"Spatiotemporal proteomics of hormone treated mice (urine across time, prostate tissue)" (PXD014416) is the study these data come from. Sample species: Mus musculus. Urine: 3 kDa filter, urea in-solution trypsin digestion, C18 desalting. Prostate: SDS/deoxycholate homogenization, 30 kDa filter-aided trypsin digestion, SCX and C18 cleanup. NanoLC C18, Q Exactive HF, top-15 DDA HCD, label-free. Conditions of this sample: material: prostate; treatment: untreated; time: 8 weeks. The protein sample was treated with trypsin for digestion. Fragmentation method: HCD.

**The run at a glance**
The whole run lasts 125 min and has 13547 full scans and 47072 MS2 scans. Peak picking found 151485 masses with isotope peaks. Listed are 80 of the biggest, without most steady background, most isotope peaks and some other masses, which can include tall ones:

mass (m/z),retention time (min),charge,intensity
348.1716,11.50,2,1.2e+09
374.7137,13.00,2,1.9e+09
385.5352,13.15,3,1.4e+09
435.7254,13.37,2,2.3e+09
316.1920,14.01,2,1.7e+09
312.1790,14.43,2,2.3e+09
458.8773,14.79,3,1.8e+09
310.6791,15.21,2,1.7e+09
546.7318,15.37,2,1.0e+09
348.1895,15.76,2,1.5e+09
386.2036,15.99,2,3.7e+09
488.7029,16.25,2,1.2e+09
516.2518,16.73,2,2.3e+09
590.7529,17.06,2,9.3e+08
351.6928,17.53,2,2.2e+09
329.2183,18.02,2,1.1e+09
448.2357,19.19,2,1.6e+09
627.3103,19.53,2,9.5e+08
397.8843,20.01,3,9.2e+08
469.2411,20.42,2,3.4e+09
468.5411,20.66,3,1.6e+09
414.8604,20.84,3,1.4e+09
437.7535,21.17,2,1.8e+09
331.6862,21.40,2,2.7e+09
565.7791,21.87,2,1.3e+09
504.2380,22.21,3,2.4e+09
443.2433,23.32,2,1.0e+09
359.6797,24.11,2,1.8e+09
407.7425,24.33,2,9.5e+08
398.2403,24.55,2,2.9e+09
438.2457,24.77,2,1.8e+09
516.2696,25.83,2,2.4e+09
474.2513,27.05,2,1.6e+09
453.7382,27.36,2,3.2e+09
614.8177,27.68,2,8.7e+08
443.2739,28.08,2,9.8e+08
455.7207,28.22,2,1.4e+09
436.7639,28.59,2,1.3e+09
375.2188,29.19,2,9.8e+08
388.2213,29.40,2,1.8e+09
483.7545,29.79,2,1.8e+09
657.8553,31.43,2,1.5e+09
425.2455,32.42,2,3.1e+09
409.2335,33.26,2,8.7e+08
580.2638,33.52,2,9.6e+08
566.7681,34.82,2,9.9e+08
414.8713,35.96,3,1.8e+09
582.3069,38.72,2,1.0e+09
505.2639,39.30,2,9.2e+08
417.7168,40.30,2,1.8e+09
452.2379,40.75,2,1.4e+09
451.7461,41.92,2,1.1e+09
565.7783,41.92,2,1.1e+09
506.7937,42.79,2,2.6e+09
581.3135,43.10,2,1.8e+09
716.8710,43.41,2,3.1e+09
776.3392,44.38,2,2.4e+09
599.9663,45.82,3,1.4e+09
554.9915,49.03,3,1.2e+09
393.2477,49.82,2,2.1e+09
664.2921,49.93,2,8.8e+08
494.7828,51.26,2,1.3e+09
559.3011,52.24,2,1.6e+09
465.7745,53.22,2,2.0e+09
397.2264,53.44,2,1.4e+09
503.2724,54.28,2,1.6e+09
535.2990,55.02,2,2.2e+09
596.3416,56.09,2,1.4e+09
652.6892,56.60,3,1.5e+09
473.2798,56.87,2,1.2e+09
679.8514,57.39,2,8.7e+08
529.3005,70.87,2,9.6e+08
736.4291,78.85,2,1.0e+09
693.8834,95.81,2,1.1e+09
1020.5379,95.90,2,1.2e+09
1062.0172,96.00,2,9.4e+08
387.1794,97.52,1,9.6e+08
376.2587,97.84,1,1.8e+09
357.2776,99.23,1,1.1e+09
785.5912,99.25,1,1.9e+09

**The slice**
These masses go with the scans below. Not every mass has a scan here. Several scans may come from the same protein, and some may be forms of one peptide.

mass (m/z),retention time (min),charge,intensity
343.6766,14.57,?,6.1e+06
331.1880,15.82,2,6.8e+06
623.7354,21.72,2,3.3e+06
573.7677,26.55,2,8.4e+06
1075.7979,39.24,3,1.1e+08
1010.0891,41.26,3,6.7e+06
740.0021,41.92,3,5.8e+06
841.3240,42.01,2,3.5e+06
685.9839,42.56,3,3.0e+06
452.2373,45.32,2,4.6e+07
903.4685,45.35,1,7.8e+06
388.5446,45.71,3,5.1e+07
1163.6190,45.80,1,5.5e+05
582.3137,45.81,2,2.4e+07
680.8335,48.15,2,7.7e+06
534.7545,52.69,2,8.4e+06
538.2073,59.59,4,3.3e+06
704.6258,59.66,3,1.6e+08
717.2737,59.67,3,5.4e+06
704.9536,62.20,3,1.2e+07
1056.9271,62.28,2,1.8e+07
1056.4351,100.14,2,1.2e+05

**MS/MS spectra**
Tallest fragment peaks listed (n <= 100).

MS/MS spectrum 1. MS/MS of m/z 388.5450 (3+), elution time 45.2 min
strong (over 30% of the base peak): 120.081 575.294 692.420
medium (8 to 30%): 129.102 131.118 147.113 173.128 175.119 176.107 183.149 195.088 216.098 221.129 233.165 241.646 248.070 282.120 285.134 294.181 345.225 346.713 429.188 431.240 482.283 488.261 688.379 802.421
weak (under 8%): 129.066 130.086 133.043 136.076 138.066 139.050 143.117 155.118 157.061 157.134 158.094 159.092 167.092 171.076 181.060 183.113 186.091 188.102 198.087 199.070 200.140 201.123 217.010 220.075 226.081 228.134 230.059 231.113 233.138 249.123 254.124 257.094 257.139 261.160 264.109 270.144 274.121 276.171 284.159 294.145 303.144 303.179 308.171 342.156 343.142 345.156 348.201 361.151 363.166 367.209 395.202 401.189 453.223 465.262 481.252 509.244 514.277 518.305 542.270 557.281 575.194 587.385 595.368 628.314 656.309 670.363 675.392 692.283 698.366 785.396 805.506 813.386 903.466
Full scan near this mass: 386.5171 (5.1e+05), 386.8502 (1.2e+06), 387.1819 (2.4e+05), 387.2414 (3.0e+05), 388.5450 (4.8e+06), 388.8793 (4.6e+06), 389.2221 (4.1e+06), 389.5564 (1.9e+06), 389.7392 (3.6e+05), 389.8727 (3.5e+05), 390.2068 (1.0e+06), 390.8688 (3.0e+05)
Peak identities: 147.113 (y1 +K) | 294.181 (y2 +F) | 431.240 (y3 +H) | 488.261 (y4 +G) | 575.294 (y5 +S) | 688.379 (y6 +I) | 802.421 (y7 +N) | 903.466 (y8 +T) | 261.160 (b2 +IF) | 129.102 (y1-H2O) | 130.086 (y1-NH3) | 276.171 (y2-H2O) | 557.281 (y5-H2O) | 670.363 (y6-H2O) | 785.396 (y7-NH3) | 233.165 (a2) | 264.109 (internal SGH-H2O) | 282.120 (internal SGH) | 342.156 (internal GHF) | 345.156 (internal FTN-H2O) | 363.166 (internal FTN) | 395.202 (internal ISGH) | 429.188 (internal SGHF) | 120.081 (F immonium)
Call: IFTNISGHFK (almost certain, 99%)

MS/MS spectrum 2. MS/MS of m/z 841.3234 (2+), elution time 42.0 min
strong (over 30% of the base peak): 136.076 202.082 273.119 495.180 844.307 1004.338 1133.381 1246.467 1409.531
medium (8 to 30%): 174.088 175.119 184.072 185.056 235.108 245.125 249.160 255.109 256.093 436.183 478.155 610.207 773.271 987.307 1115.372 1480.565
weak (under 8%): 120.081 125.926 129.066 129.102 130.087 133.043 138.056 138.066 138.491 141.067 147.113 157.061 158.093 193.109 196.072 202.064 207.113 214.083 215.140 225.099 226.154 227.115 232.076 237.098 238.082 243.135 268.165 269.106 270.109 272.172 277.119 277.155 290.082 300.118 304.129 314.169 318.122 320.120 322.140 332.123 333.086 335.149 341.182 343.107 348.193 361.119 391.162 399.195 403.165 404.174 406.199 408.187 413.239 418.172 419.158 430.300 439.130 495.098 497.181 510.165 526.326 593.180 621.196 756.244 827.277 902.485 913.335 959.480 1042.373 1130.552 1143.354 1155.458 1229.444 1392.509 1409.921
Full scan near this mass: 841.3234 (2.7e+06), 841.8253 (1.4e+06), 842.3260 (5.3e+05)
Peak identities: 175.119 (y1 +R) | 335.149 (y2 +C(+57.02)) | 495.180 (y3 +C(+57.02)) | 610.207 (y4 +D) | 773.271 (y5 +Y) | 844.307 (y6 +A) | 1004.338 (y7 +C(+57.02)) | 1133.381 (y8 +E) | 1246.467 (y9 +I) | 1409.531 (y10 +Y) | 1480.565 (y11 +A) | 202.082 (b2 +NS) | 273.119 (b3 +A) | 436.183 (b4 +Y) | 158.093 (y1-NH3) | 318.122 (y2-NH3) | 478.155 (y3-NH3) | 593.180 (y4-NH3) | 756.244 (y5-NH3) | 827.277 (y6-NH3) | 987.307 (y7-NH3) | 1115.372 (y8-H2O) | 1229.444 (y9-NH3) | 1392.509 (y10-NH3) | 184.072 (b2-H2O) | 185.056 (b2-NH3) | 255.109 (b3-H2O) | 256.093 (b3-NH3) | 418.172 (b4-H2O) | 419.158 (b4-NH3) | 174.088 (a2) | 245.125 (a3) | 408.187 (a4) | 207.113 (internal AY-CO) | 215.140 (internal IE-CO) | 232.076 (internal C(+57.02)A) | 235.108 (internal AY) | 243.135 (internal IE) | 249.160 (internal YI-CO) | 277.155 (internal YI) | 290.082 (internal EC(+57.02)) | 304.129 (internal SAY-H2O) | 322.140 (internal SAY) | 343.107 (internal EC(+57.02)A-H2O) | 348.193 (internal AYI) | 361.119 (internal EC(+57.02)A) | 403.165 (internal IEC(+57.02)) | 406.199 (internal YIE) | 439.130 (internal YDC(+57.02)) | 510.165 (internal C(+57.02)AYD) | 133.043 (C(cam) immonium) | 136.076 (Y immonium)
Call: NSAYIEC(+57.02)AYDC(+57.02)C(+57.02)R (almost certain, 99%)

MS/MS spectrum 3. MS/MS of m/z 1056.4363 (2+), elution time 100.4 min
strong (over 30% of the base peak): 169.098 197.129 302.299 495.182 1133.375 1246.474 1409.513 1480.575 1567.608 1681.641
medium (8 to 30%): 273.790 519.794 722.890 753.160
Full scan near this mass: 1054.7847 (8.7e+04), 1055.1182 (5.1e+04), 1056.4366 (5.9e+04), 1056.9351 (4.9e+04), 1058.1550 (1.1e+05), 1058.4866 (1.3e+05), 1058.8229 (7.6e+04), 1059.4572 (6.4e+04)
Relative to scan 2, this peptide measures about 430.23 Da heavier. Recurring here: scan 2's y3, y8, y9, y10 and y11.
Peak identities: 495.182 (y3 +C(+57.02)C(+57.02)R) | 1133.375 (y8) | 1246.474 (y9 +I) | 1409.513 (y10 +Y) | 1480.575 (y11 +A) | 1567.608 (y12 +S) | 1681.641 (y13 +N) | 197.129 (b2 +VP) | 169.098 (internal PA)
Call: VPAYNSAYIEC(+57.02)AYDC(+57.02)C(+57.02)R (almost certain, 99%)

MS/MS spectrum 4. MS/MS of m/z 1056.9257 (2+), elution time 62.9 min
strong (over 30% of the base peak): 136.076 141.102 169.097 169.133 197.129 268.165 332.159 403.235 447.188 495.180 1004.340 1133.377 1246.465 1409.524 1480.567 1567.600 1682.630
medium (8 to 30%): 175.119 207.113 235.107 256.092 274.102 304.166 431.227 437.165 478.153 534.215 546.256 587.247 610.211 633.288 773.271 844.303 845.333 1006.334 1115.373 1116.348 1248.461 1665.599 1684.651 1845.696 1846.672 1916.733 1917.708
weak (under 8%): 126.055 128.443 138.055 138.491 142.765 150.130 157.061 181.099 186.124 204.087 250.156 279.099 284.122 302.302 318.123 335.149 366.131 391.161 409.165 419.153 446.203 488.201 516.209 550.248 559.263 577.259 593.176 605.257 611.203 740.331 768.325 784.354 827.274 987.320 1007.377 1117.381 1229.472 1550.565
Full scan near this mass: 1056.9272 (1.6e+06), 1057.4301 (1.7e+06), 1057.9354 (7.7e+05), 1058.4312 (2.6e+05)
Compared with scan 3, the neutral mass is about 0.98 Da heavier. Shared peaks include that scan's b2, y3, y8, y9, y10, y11 and y12. Shifted by that mass: that scan's y13 to 1682.630.
Peak identities: 175.119 (y1 +R) | 335.149 (y2 +C(+57.02)) | 495.180 (y3 +C(+57.02)) | 610.211 (y4 +D) | 773.271 (y5 +Y) | 844.303 (y6 +A) | 1004.340 (y7 +C(+57.02)) | 1133.377 (y8 +E) | 1246.465 (y9 +I) | 1409.524 (y10 +Y) | 1480.567 (y11 +A) | 1567.600 (y12 +S) | 1682.630 (y13 +N(+0.98)) | 1845.696 (y14 +Y) | 1916.733 (y15 +A) | 197.129 (b2 +VP) | 268.165 (b3 +A) | 431.227 (b4 +Y) | 546.256 (b5 +N(+0.98)) | 633.288 (b6 +S) | 318.123 (y2-NH3) | 478.153 (y3-NH3) | 593.176 (y4-NH3) | 827.274 (y6-NH3) | 987.320 (y7-NH3) | 1115.373 (y8-H2O) | 1116.348 (y8-NH3) | 1550.565 (y12-NH3) | 1665.599 (y13-NH3) | 250.156 (b3-H2O) | 169.133 (a2) | 403.235 (a4) | 141.102 (internal PA-CO) | 169.097 (internal PA) | 207.113 (internal AY-CO) | 235.107 (internal AY) | 256.092 (internal N(+0.98)SA-H2O) | 274.102 (internal N(+0.98)SA) | 279.099 (internal YN(+0.98)) | 332.159 (internal PAY) | 366.131 (internal YN(+0.98)S) | 437.165 (internal AYN(+0.98)S) | 447.188 (internal PAYN(+0.98)) | 605.257 (internal PAYN(+0.98)SA) | 136.076 (Y immonium)
Call: VPAYN(+0.98)SAYIEC(+57.02)AYDC(+57.02)C(+57.02)R (almost certain, 99%)

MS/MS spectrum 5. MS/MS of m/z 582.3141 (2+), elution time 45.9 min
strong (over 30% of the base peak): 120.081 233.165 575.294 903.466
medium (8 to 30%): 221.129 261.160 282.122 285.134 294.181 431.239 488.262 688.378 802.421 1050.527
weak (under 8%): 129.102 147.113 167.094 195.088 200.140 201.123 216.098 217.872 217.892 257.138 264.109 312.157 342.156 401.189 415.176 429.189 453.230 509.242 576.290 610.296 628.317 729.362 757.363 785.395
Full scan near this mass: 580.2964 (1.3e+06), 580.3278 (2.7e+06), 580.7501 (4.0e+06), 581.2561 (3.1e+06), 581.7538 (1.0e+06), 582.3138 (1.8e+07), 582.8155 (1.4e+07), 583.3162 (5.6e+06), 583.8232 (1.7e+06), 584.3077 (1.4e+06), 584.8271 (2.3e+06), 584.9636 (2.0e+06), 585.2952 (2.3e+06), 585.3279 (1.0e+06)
Same neutral mass as scan 1, at another charge. Recurring here: scan 1's y1, y2, y3, y4, y5, y6, y7 and y8.
Peak identities: 147.113 (y1 +K) | 294.181 (y2 +F) | 431.239 (y3 +H) | 488.262 (y4 +G) | 575.294 (y5 +S) | 688.378 (y6 +I) | 802.421 (y7 +N) | 903.466 (y8 +T) | 261.160 (b2 +IF) | 129.102 (y1-H2O) | 785.395 (y7-NH3) | 233.165 (a2) | 167.094 (internal GH-CO) | 195.088 (internal GH) | 201.123 (internal IS) | 216.098 (internal TN) | 257.138 (internal HF-CO) | 264.109 (internal SGH-H2O) | 282.122 (internal SGH) | 285.134 (internal HF) | 342.156 (internal GHF) | 429.189 (internal SGHF) | 120.081 (F immonium)
Call: IFTNISGHFK (almost certain, 99%)

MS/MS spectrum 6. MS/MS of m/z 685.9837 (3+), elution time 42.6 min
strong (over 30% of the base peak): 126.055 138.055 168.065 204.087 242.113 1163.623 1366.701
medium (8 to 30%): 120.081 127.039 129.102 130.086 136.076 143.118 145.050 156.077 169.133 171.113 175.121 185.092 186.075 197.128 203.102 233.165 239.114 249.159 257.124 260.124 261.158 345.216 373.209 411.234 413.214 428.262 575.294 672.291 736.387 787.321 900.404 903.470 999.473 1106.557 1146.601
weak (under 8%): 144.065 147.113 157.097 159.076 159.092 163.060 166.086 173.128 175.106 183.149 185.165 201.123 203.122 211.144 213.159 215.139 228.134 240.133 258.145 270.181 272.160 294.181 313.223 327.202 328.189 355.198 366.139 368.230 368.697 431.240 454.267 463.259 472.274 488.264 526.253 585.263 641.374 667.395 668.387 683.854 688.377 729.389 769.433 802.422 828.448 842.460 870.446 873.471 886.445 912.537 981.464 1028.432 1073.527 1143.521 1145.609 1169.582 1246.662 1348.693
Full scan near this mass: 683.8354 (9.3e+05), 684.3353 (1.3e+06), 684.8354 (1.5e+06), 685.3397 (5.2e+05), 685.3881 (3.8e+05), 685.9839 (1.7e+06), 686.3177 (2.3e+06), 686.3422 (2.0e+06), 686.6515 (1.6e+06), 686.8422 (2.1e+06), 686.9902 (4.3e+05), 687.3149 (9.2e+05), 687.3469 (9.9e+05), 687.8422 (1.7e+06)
Peak identities: 147.113 (y1 +K) | 294.181 (y2 +F) | 431.240 (y3 +H) | 488.264 (y4 +G) | 575.294 (y5 +S) | 688.377 (y6 +I) | 802.422 (y7 +N) | 903.470 (y8 +T) | 261.158 (b2 +IF) | 870.446 (b8) | 129.102 (y1-H2O) | 130.086 (y1-NH3) | 886.445 (y8-NH3) | 233.165 (a2) | 138.055 (HexNAc fragment oxonium) | 144.065 (HexNAc fragment oxonium) | 168.065 (HexNAc-2H2O oxonium) | 186.075 (HexNAc-H2O oxonium) | 204.087 (HexNAc oxonium) | 366.139 (HexHexNAc oxonium) | 683.854 (Y1++) | 1163.623 (Y0) | 1366.701 (Y1) | 240.133 (internal ISG-H2O) | 258.145 (internal ISG) | 120.081 (F immonium)
Call: IFTN(+892.32)ISGHFK (highly likely, 90%)

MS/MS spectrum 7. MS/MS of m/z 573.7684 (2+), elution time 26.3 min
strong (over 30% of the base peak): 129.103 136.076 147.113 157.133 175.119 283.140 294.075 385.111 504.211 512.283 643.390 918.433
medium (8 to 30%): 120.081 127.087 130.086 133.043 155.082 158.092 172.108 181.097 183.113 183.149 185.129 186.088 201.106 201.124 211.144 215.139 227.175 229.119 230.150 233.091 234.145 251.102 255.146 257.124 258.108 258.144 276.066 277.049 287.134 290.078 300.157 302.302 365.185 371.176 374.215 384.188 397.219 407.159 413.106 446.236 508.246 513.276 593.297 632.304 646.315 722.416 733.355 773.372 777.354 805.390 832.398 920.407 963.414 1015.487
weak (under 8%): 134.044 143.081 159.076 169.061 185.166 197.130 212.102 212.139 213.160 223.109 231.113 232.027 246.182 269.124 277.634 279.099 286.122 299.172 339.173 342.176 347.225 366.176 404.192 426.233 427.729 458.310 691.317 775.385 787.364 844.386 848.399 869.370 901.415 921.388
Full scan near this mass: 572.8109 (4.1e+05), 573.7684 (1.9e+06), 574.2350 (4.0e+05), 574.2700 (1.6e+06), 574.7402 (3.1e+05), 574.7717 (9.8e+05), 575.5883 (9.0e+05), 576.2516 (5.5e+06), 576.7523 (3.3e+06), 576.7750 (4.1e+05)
Peak identities: 134.044 (y1 +D) | 294.075 (y2 +C(+57.02)) | 407.159 (y3 +L) | 504.211 (y4 +P) | 632.304 (y5 +K) | 733.355 (y6 +T) | 918.433 (y8 +GQ) | 1015.487 (y9 +P) | 508.246 (y9++) | 286.122 (b3 +MPG) | 276.066 (y2-H2O) | 844.386 (y7-NH3) | 901.415 (y8-NH3) | 201.106 (a2) | 269.124 (internal GQT-H2O) | 283.140 (internal PGQ) | 287.134 (internal GQT) | 371.176 (internal PLC(+57.02)) | 384.188 (internal PGQT) | 512.283 (internal PGQTK) | 133.043 (C(cam) immonium)
Call: MPGQTKPLC(+57.02)D (almost certain, 99%)

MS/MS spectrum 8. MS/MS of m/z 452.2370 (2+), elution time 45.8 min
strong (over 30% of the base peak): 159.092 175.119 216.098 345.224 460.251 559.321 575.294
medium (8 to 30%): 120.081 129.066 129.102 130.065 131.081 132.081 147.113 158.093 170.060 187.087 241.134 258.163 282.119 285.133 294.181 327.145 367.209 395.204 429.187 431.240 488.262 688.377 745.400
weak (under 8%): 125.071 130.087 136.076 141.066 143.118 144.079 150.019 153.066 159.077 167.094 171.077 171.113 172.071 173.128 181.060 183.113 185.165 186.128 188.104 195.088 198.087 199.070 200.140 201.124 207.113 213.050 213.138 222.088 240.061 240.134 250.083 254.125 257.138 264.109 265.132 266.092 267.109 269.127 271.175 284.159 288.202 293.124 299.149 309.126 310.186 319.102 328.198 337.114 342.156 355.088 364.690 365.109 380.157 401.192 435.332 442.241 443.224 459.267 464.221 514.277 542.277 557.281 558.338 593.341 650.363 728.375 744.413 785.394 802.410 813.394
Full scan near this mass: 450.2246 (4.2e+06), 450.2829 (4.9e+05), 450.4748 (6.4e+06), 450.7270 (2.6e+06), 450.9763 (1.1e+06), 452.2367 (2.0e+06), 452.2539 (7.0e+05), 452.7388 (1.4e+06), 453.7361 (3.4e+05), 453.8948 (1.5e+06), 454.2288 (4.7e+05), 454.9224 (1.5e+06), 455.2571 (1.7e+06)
Relative to scan 1, this peptide measures about 260.15 Da lighter. Shared peaks include scan 1's y1, y2, y3, y4, y5 and y6.
Peak identities: 147.113 (y1 +K) | 294.181 (y2 +F) | 431.240 (y3 +H) | 488.262 (y4 +G) | 575.294 (y5 +S) | 688.377 (y6 +I) | 216.098 (b2 +TN) | 129.102 (y1-H2O) | 130.087 (y1-NH3) | 557.281 (y5-H2O) | 785.394 (y7-NH3) | 198.087 (b2-H2O) | 199.070 (b2-NH3) | 188.104 (a2) | 120.081 (F immonium)
Call: TNISGHFK (almost certain, 99%)

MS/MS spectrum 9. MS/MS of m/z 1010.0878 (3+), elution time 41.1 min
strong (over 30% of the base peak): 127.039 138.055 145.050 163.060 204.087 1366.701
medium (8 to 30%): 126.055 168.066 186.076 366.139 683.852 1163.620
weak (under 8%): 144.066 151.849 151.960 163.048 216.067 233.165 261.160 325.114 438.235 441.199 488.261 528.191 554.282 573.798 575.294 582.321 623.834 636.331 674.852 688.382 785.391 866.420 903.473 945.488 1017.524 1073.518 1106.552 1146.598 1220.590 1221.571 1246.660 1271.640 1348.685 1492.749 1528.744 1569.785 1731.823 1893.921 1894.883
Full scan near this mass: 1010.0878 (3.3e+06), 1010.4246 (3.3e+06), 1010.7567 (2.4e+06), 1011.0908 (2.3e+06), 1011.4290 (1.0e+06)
Peak identities: 488.261 (y4) | 575.294 (y5 +S) | 688.382 (y6 +I) | 903.473 (y8 +TN) | 261.160 (b2 +IF) | 1017.524 (b9) | 785.391 (y7-NH3) | 233.165 (a2) | 138.055 (HexNAc fragment oxonium) | 144.066 (HexNAc fragment oxonium) | 168.066 (HexNAc-2H2O oxonium) | 186.076 (HexNAc-H2O oxonium) | 204.087 (HexNAc oxonium) | 366.139 (HexHexNAc oxonium) | 528.191 (Hex2HexNAc oxonium) | 582.321 (Y0++) | 683.852 (Y1++) | 866.420 (Y3++) | 1163.620 (Y0) | 1366.701 (Y1) | 1569.785 (Y2) | 1731.823 (Y3) | 1893.921 (Y4)
Call: IFTN(+1864.63)ISGHFK (highly likely, 90%)

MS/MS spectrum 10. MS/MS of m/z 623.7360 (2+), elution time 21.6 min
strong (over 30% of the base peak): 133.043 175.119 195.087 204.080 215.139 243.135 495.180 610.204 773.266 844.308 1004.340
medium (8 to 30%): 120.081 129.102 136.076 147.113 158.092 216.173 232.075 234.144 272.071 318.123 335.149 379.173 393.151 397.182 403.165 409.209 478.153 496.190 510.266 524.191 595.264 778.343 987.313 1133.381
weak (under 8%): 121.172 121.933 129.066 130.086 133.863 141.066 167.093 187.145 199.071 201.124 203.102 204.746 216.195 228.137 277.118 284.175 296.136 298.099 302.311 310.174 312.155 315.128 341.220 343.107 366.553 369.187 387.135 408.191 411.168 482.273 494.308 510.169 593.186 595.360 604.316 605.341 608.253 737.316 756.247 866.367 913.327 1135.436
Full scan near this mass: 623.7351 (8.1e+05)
Compared with scan 2, this peptide measures about 435.17 Da lighter. Recurring here: that scan's y1, y2, y3, y4, y5, y6, y7 and y8.
Peak identities: 175.119 (y1 +R) | 335.149 (y2 +C(+57.02)) | 495.180 (y3 +C(+57.02)) | 610.204 (y4 +D) | 773.266 (y5 +Y) | 387.135 (y5++) | 844.308 (y6 +A) | 1004.340 (y7 +C(+57.02)) | 1133.381 (y8 +E) | 243.135 (b2 +IE) | 403.165 (b3 +C(+57.02)) | 158.092 (y1-NH3) | 318.123 (y2-NH3) | 478.153 (y3-NH3) | 593.186 (y4-NH3) | 756.247 (y5-NH3) | 987.313 (y7-NH3) | 215.139 (a2) | 204.080 (internal C(+57.02)A-CO) | 232.075 (internal C(+57.02)A) | 510.169 (internal C(+57.02)AYD) | 133.043 (C(cam) immonium) | 136.076 (Y immonium)
Call: IEC(+57.02)AYDC(+57.02)C(+57.02)R (almost certain, 99%)

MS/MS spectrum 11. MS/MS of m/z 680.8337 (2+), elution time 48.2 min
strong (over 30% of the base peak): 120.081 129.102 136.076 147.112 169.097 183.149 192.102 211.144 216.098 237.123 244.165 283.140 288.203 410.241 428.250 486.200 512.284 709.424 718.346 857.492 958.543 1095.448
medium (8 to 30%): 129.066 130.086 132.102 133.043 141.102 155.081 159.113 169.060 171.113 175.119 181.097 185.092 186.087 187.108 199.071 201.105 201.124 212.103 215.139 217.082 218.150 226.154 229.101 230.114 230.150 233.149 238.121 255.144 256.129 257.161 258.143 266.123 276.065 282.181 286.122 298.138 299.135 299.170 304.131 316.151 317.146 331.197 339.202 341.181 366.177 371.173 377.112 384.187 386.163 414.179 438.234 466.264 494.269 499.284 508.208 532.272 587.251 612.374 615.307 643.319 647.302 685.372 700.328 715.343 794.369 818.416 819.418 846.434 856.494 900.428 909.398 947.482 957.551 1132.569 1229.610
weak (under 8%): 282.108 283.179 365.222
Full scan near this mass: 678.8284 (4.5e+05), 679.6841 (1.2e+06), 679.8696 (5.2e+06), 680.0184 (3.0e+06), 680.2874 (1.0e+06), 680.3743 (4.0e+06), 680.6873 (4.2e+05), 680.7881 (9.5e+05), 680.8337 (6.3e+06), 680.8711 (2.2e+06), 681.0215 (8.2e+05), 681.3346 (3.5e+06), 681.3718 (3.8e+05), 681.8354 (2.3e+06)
Relative to scan 7, this peptide measures about 214.13 Da heavier. Shared peaks include scan 7's b3. Shifted by that mass: scan 7's y2 to 508.208 (y4 here), y4 to 718.346 (y6 here), y5 to 846.434 (y7 here), y6 to 947.482 (y8 here), y8 to 1132.569 (y10 here).
Peak identities: 132.102 (y1 +L) | 233.149 (y2 +T) | 508.208 (y4 +C(+57.02)D) | 718.346 (y6 +PL) | 846.434 (y7 +K) | 947.482 (y8 +T) | 1132.569 (y10 +GQ) | 1229.610 (y11 +P) | 615.307 (y11++) | 229.101 (b2 +MP) | 286.122 (b3 +G) | 414.179 (b4 +Q) | 643.319 (b6 +TK) | 215.139 (y2-H2O) | 700.328 (y6-H2O) | 201.105 (a2) | 133.043 (C(cam) immonium)
Call: MPGQTKPLC(+57.02)DTL (highly likely, 90%)

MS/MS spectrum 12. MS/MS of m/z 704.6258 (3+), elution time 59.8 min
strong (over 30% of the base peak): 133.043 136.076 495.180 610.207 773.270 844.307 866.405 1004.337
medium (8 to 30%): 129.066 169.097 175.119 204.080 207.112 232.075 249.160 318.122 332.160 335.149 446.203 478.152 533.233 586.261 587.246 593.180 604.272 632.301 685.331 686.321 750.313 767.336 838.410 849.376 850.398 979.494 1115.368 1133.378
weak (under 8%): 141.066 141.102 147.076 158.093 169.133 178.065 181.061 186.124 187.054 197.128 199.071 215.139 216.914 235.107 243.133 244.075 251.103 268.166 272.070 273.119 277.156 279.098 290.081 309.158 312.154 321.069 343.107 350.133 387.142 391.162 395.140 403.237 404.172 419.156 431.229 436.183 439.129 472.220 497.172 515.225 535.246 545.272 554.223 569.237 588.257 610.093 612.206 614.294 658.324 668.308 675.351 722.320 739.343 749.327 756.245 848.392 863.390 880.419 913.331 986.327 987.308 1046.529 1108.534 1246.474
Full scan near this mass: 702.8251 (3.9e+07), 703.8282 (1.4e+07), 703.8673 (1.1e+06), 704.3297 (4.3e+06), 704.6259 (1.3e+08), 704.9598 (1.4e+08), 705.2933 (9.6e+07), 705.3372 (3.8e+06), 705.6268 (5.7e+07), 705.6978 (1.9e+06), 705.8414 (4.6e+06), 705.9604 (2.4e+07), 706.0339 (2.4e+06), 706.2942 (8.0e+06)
The same neutral mass as scan 3, at another charge, but 41 min earlier. The peaks in common include scan 3's b2, y3, y8 and y9.
Peak identities: 175.119 (y1 +R) | 335.149 (y2 +C(+57.02)) | 495.180 (y3 +C(+57.02)) | 610.207 (y4 +D) | 773.270 (y5 +Y) | 387.142 (y5++) | 844.307 (y6 +A) | 1004.337 (y7 +C(+57.02)) | 1133.378 (y8 +E) | 1246.474 (y9 +I) | 197.128 (b2 +VP) | 268.166 (b3 +A) | 431.229 (b4 +Y) | 545.272 (b5 +N) | 632.301 (b6 +S) | 866.405 (b8 +AY) | 979.494 (b9 +I) | 1108.534 (b10 +E) | 158.093 (y1-NH3) | 318.122 (y2-NH3) | 478.152 (y3-NH3) | 593.180 (y4-NH3) | 756.245 (y5-NH3) | 986.327 (y7-H2O) | 987.308 (y7-NH3) | 1115.368 (y8-H2O) | 614.294 (b6-H2O) | 685.331 (b7-H2O) | 686.321 (b7-NH3) | 848.392 (b8-H2O) | 849.376 (b8-NH3) | 169.133 (a2) | 403.237 (a4) | 838.410 (a8) | 141.102 (internal PA-CO) | 169.097 (internal PA) | 204.080 (internal C(+57.02)A-CO) | 207.112 (internal AY-CO) | 215.139 (internal IE-CO) | 232.075 (internal C(+57.02)A) | 235.107 (internal AY) | 243.133 (internal IE) | 249.160 (internal YI-CO) | 251.103 (internal YD-CO) | 272.070 (internal EC(+57.02)-H2O) | 273.119 (internal NSA) | 277.156 (internal YI) | 279.098 (internal YD) | 290.081 (internal EC(+57.02)) | 321.069 (internal C(+57.02)C(+57.02)) | 332.160 (internal PAY) | 350.133 (internal AYD) | 395.140 (internal C(+57.02)AY) | 436.183 (internal AYNS) | 439.129 (internal YDC(+57.02)) | 446.203 (internal PAYN) | 533.233 (internal PAYNS) | 604.272 (internal PAYNSA) | 133.043 (C(cam) immonium) | 136.076 (Y immonium)
Call: VPAYNSAYIEC(+57.02)AYDC(+57.02)C(+57.02)R (almost certain, 99%)

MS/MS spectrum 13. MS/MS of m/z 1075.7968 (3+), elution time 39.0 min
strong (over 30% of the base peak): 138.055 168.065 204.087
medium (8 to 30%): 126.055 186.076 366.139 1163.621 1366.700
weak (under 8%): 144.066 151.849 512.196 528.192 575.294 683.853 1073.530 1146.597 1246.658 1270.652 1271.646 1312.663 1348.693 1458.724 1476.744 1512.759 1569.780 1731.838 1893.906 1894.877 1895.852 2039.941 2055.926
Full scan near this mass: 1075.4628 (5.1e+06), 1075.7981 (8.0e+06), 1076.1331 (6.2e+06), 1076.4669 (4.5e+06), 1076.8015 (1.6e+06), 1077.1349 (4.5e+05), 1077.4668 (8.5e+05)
Peak identities: nothing assigned
Call: none found

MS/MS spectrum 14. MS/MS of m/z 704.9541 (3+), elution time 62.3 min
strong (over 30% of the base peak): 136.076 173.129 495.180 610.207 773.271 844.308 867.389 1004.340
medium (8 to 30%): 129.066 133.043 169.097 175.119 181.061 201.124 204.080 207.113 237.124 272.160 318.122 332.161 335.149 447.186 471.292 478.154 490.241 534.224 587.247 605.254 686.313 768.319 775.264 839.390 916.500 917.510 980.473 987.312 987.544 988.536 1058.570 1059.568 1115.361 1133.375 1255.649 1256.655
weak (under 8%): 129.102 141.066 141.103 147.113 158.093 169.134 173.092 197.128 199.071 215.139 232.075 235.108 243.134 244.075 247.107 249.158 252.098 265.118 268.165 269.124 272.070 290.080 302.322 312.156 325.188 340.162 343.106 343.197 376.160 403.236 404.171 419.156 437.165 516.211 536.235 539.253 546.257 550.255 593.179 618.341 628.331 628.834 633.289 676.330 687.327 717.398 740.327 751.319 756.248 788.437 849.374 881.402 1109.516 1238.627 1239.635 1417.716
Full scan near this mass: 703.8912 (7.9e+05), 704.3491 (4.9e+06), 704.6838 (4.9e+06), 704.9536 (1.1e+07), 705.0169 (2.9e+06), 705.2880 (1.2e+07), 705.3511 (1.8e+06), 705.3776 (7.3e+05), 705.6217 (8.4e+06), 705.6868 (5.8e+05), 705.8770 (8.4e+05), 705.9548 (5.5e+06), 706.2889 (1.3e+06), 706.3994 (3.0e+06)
Same neutral mass as scan 4, in a different charge state. The peaks in common include that scan's y1, y2, y3, y4, y5, y6, y7 and y8.
Peak identities: 175.119 (y1 +R) | 335.149 (y2 +C(+57.02)) | 495.180 (y3 +C(+57.02)) | 610.207 (y4 +D) | 773.271 (y5 +Y) | 844.308 (y6 +A) | 1004.340 (y7 +C(+57.02)) | 1133.375 (y8 +E) | 197.128 (b2 +VP) | 268.165 (b3 +A) | 546.257 (b5 +YN(+0.98)) | 633.289 (b6 +S) | 867.389 (b8 +AY) | 980.473 (b9 +I) | 1109.516 (b10 +E) | 158.093 (y1-NH3) | 318.122 (y2-NH3) | 478.154 (y3-NH3) | 593.179 (y4-NH3) | 756.248 (y5-NH3) | 987.312 (y7-NH3) | 1115.361 (y8-H2O) | 686.313 (b7-H2O) | 849.374 (b8-H2O) | 169.134 (a2) | 839.390 (a8) | 141.103 (internal PA-CO) | 169.097 (internal PA) | 204.080 (internal C(+57.02)A-CO) | 207.113 (internal AY-CO) | 215.139 (internal IE-CO) | 232.075 (internal C(+57.02)A) | 235.108 (internal AY) | 243.134 (internal IE) | 272.070 (internal EC(+57.02)-H2O) | 290.080 (internal EC(+57.02)) | 332.161 (internal PAY) | 437.165 (internal AYN(+0.98)S) | 447.186 (internal PAYN(+0.98)) | 534.224 (internal PAYN(+0.98)S) | 605.254 (internal PAYN(+0.98)SA) | 133.043 (C(cam) immonium) | 136.076 (Y immonium)
Call: VPAYN(+0.98)SAYIEC(+57.02)AYDC(+57.02)C(+57.02)R (almost certain, 98%)

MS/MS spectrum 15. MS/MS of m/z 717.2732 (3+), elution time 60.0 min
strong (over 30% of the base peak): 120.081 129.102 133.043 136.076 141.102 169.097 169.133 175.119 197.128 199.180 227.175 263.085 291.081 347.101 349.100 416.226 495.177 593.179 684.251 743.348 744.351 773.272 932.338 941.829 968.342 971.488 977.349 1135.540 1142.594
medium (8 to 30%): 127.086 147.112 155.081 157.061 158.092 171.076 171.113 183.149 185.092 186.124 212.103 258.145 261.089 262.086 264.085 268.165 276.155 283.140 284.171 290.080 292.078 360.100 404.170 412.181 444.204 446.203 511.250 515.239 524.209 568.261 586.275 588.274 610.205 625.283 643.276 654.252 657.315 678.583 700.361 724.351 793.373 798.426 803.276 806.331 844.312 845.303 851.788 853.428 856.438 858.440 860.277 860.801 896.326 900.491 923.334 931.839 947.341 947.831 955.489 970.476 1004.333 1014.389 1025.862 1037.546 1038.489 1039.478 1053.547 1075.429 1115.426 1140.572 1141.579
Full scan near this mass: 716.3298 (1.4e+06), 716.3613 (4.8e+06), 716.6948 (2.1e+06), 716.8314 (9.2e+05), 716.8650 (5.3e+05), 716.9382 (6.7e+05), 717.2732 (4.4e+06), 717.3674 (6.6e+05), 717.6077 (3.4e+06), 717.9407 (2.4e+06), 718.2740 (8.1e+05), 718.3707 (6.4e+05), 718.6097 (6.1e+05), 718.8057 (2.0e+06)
Relative to scan 12, this peptide measures about 37.94 Da heavier. The peaks in common include that scan's b2, b3, y1, y3, y4, y5, y6 and y7.
Peak identities: 175.119 (y1 +R) | 495.177 (y3 +C(+57.02)C(+57.02)) | 610.205 (y4 +D) | 773.272 (y5 +Y) | 844.312 (y6 +A) | 1004.333 (y7 +C(+57.02)) | 803.276 (y12++) | 941.829 (y14++ +YN) | 977.349 (y15++ +A) | 1025.862 (y16++ +P) | 684.251 (y16+++) | 197.128 (b2 +VP) | 268.165 (b3 +A) | 158.092 (y1-NH3) | 593.179 (y4-NH3) | 851.788 (y13-NH3++) | 968.342 (y15-H2O++) | 169.133 (a2) | 446.203 (internal PAYN) | 133.043 (C(cam) immonium) | 136.076 (Y immonium)
Call: VPAYNSAYIEC(+57.02)AYDC(+57.02)C(+57.02)R + a calcium ion in place of two protons (+37.947 Da) (site open) (highly likely, 90%)

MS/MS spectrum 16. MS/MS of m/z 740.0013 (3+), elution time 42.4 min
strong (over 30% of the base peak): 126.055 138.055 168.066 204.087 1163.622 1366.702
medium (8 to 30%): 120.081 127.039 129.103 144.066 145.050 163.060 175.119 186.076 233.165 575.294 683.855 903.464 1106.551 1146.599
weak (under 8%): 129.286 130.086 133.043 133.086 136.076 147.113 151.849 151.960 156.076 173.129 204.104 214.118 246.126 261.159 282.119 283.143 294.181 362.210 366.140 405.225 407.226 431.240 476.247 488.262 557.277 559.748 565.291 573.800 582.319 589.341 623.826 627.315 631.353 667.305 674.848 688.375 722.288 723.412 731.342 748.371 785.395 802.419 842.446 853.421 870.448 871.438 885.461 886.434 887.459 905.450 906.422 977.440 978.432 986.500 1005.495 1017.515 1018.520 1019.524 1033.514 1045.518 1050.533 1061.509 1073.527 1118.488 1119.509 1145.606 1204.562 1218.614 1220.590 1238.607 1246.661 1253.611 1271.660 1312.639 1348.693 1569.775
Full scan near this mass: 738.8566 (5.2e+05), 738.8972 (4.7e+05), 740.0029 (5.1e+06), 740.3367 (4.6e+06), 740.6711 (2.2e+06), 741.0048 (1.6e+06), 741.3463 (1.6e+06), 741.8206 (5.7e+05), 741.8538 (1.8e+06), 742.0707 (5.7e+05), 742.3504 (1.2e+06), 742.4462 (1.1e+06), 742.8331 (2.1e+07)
Peak identities: 147.113 (y1 +K) | 294.181 (y2 +F) | 431.240 (y3 +H) | 488.262 (y4 +G) | 575.294 (y5 +S) | 688.375 (y6 +I) | 802.419 (y7 +N) | 903.464 (y8 +T) | 1050.533 (y9 +F) | 261.159 (b2 +IF) | 362.210 (b3 +T) | 476.247 (b4 +N) | 589.341 (b5 +I) | 870.448 (b8 +SGH) | 1017.515 (b9 +F) | 129.103 (y1-H2O) | 130.086 (y1-NH3) | 557.277 (y5-H2O) | 785.395 (y7-NH3) | 885.461 (y8-H2O) | 886.434 (y8-NH3) | 1033.514 (y9-NH3) | 853.421 (b8-NH3) | 233.165 (a2) | 842.446 (a8) | 138.055 (HexNAc fragment oxonium) | 144.066 (HexNAc fragment oxonium) | 168.066 (HexNAc-2H2O oxonium) | 186.076 (HexNAc-H2O oxonium) | 204.087 (HexNAc oxonium) | 366.140 (HexHexNAc oxonium) | 582.319 (Y0++) | 683.855 (Y1++) | 1163.622 (Y0) | 1366.702 (Y1) | 1569.775 (Y2) | 282.119 (internal SGH) | 120.081 (F immonium) | 1018.520 (b9 13C)
Call: IFTN(+1054.37)ISGHFK (highly likely, 90%)

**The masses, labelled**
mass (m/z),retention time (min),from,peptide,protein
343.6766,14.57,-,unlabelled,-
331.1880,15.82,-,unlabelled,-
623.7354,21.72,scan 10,IEC(+57.02)AYDC(+57.02)C(+57.02)R,Fcgbpl1
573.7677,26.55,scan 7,MPGQTKPLC(+57.02)D,Fcgbpl1
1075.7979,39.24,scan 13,unlabelled,-
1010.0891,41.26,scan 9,IFTN(+1864.63)ISGHFK,Fcgbpl1
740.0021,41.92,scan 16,IFTN(+1054.37)ISGHFK,Fcgbpl1
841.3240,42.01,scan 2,NSAYIEC(+57.02)AYDC(+57.02)C(+57.02)R,Fcgbpl1
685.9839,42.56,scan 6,IFTN(+892.32)ISGHFK,Fcgbpl1
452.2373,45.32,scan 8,TNISGHFK,Fcgbpl1
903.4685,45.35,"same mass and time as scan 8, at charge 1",TNISGHFK,Fcgbpl1
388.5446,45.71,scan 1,IFTNISGHFK,Fcgbpl1
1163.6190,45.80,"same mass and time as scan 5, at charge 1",IFTNISGHFK,Fcgbpl1
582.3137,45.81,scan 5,IFTNISGHFK,Fcgbpl1
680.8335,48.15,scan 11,MPGQTKPLC(+57.02)DTL,Fcgbpl1
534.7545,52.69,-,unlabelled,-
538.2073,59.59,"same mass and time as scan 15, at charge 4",VPAYNSAYIEC(+57.02)AYDC(+57.02)C(+57.02)R + a calcium ion in place of two protons (+37.947 Da) (site open),Fcgbpl1
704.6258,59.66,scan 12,VPAYNSAYIEC(+57.02)AYDC(+57.02)C(+57.02)R,Fcgbpl1
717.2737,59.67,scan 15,"VPAYNSAYIEC(+57.02)AYDC(+57.02)C(+57.02)R, carrying a calcium ion in place of two protons (+37.947 Da) at an undetermined site",Fcgbpl1
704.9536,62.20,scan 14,VPAYN(+0.98)SAYIEC(+57.02)AYDC(+57.02)C(+57.02)R,Fcgbpl1
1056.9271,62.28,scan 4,VPAYN(+0.98)SAYIEC(+57.02)AYDC(+57.02)C(+57.02)R,Fcgbpl1
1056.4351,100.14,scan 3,VPAYNSAYIEC(+57.02)AYDC(+57.02)C(+57.02)R,Fcgbpl1

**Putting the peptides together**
- Scans 1, 2, 3, 4, 5, 6, 7, 8, 9, 10, 11, 12, 14, 15 and 16: 7 peptides of Mucin-2 (Fcgbpl1, E9PVG8). These scans cover residues 649-658 and 663-691 of its 2581 residues.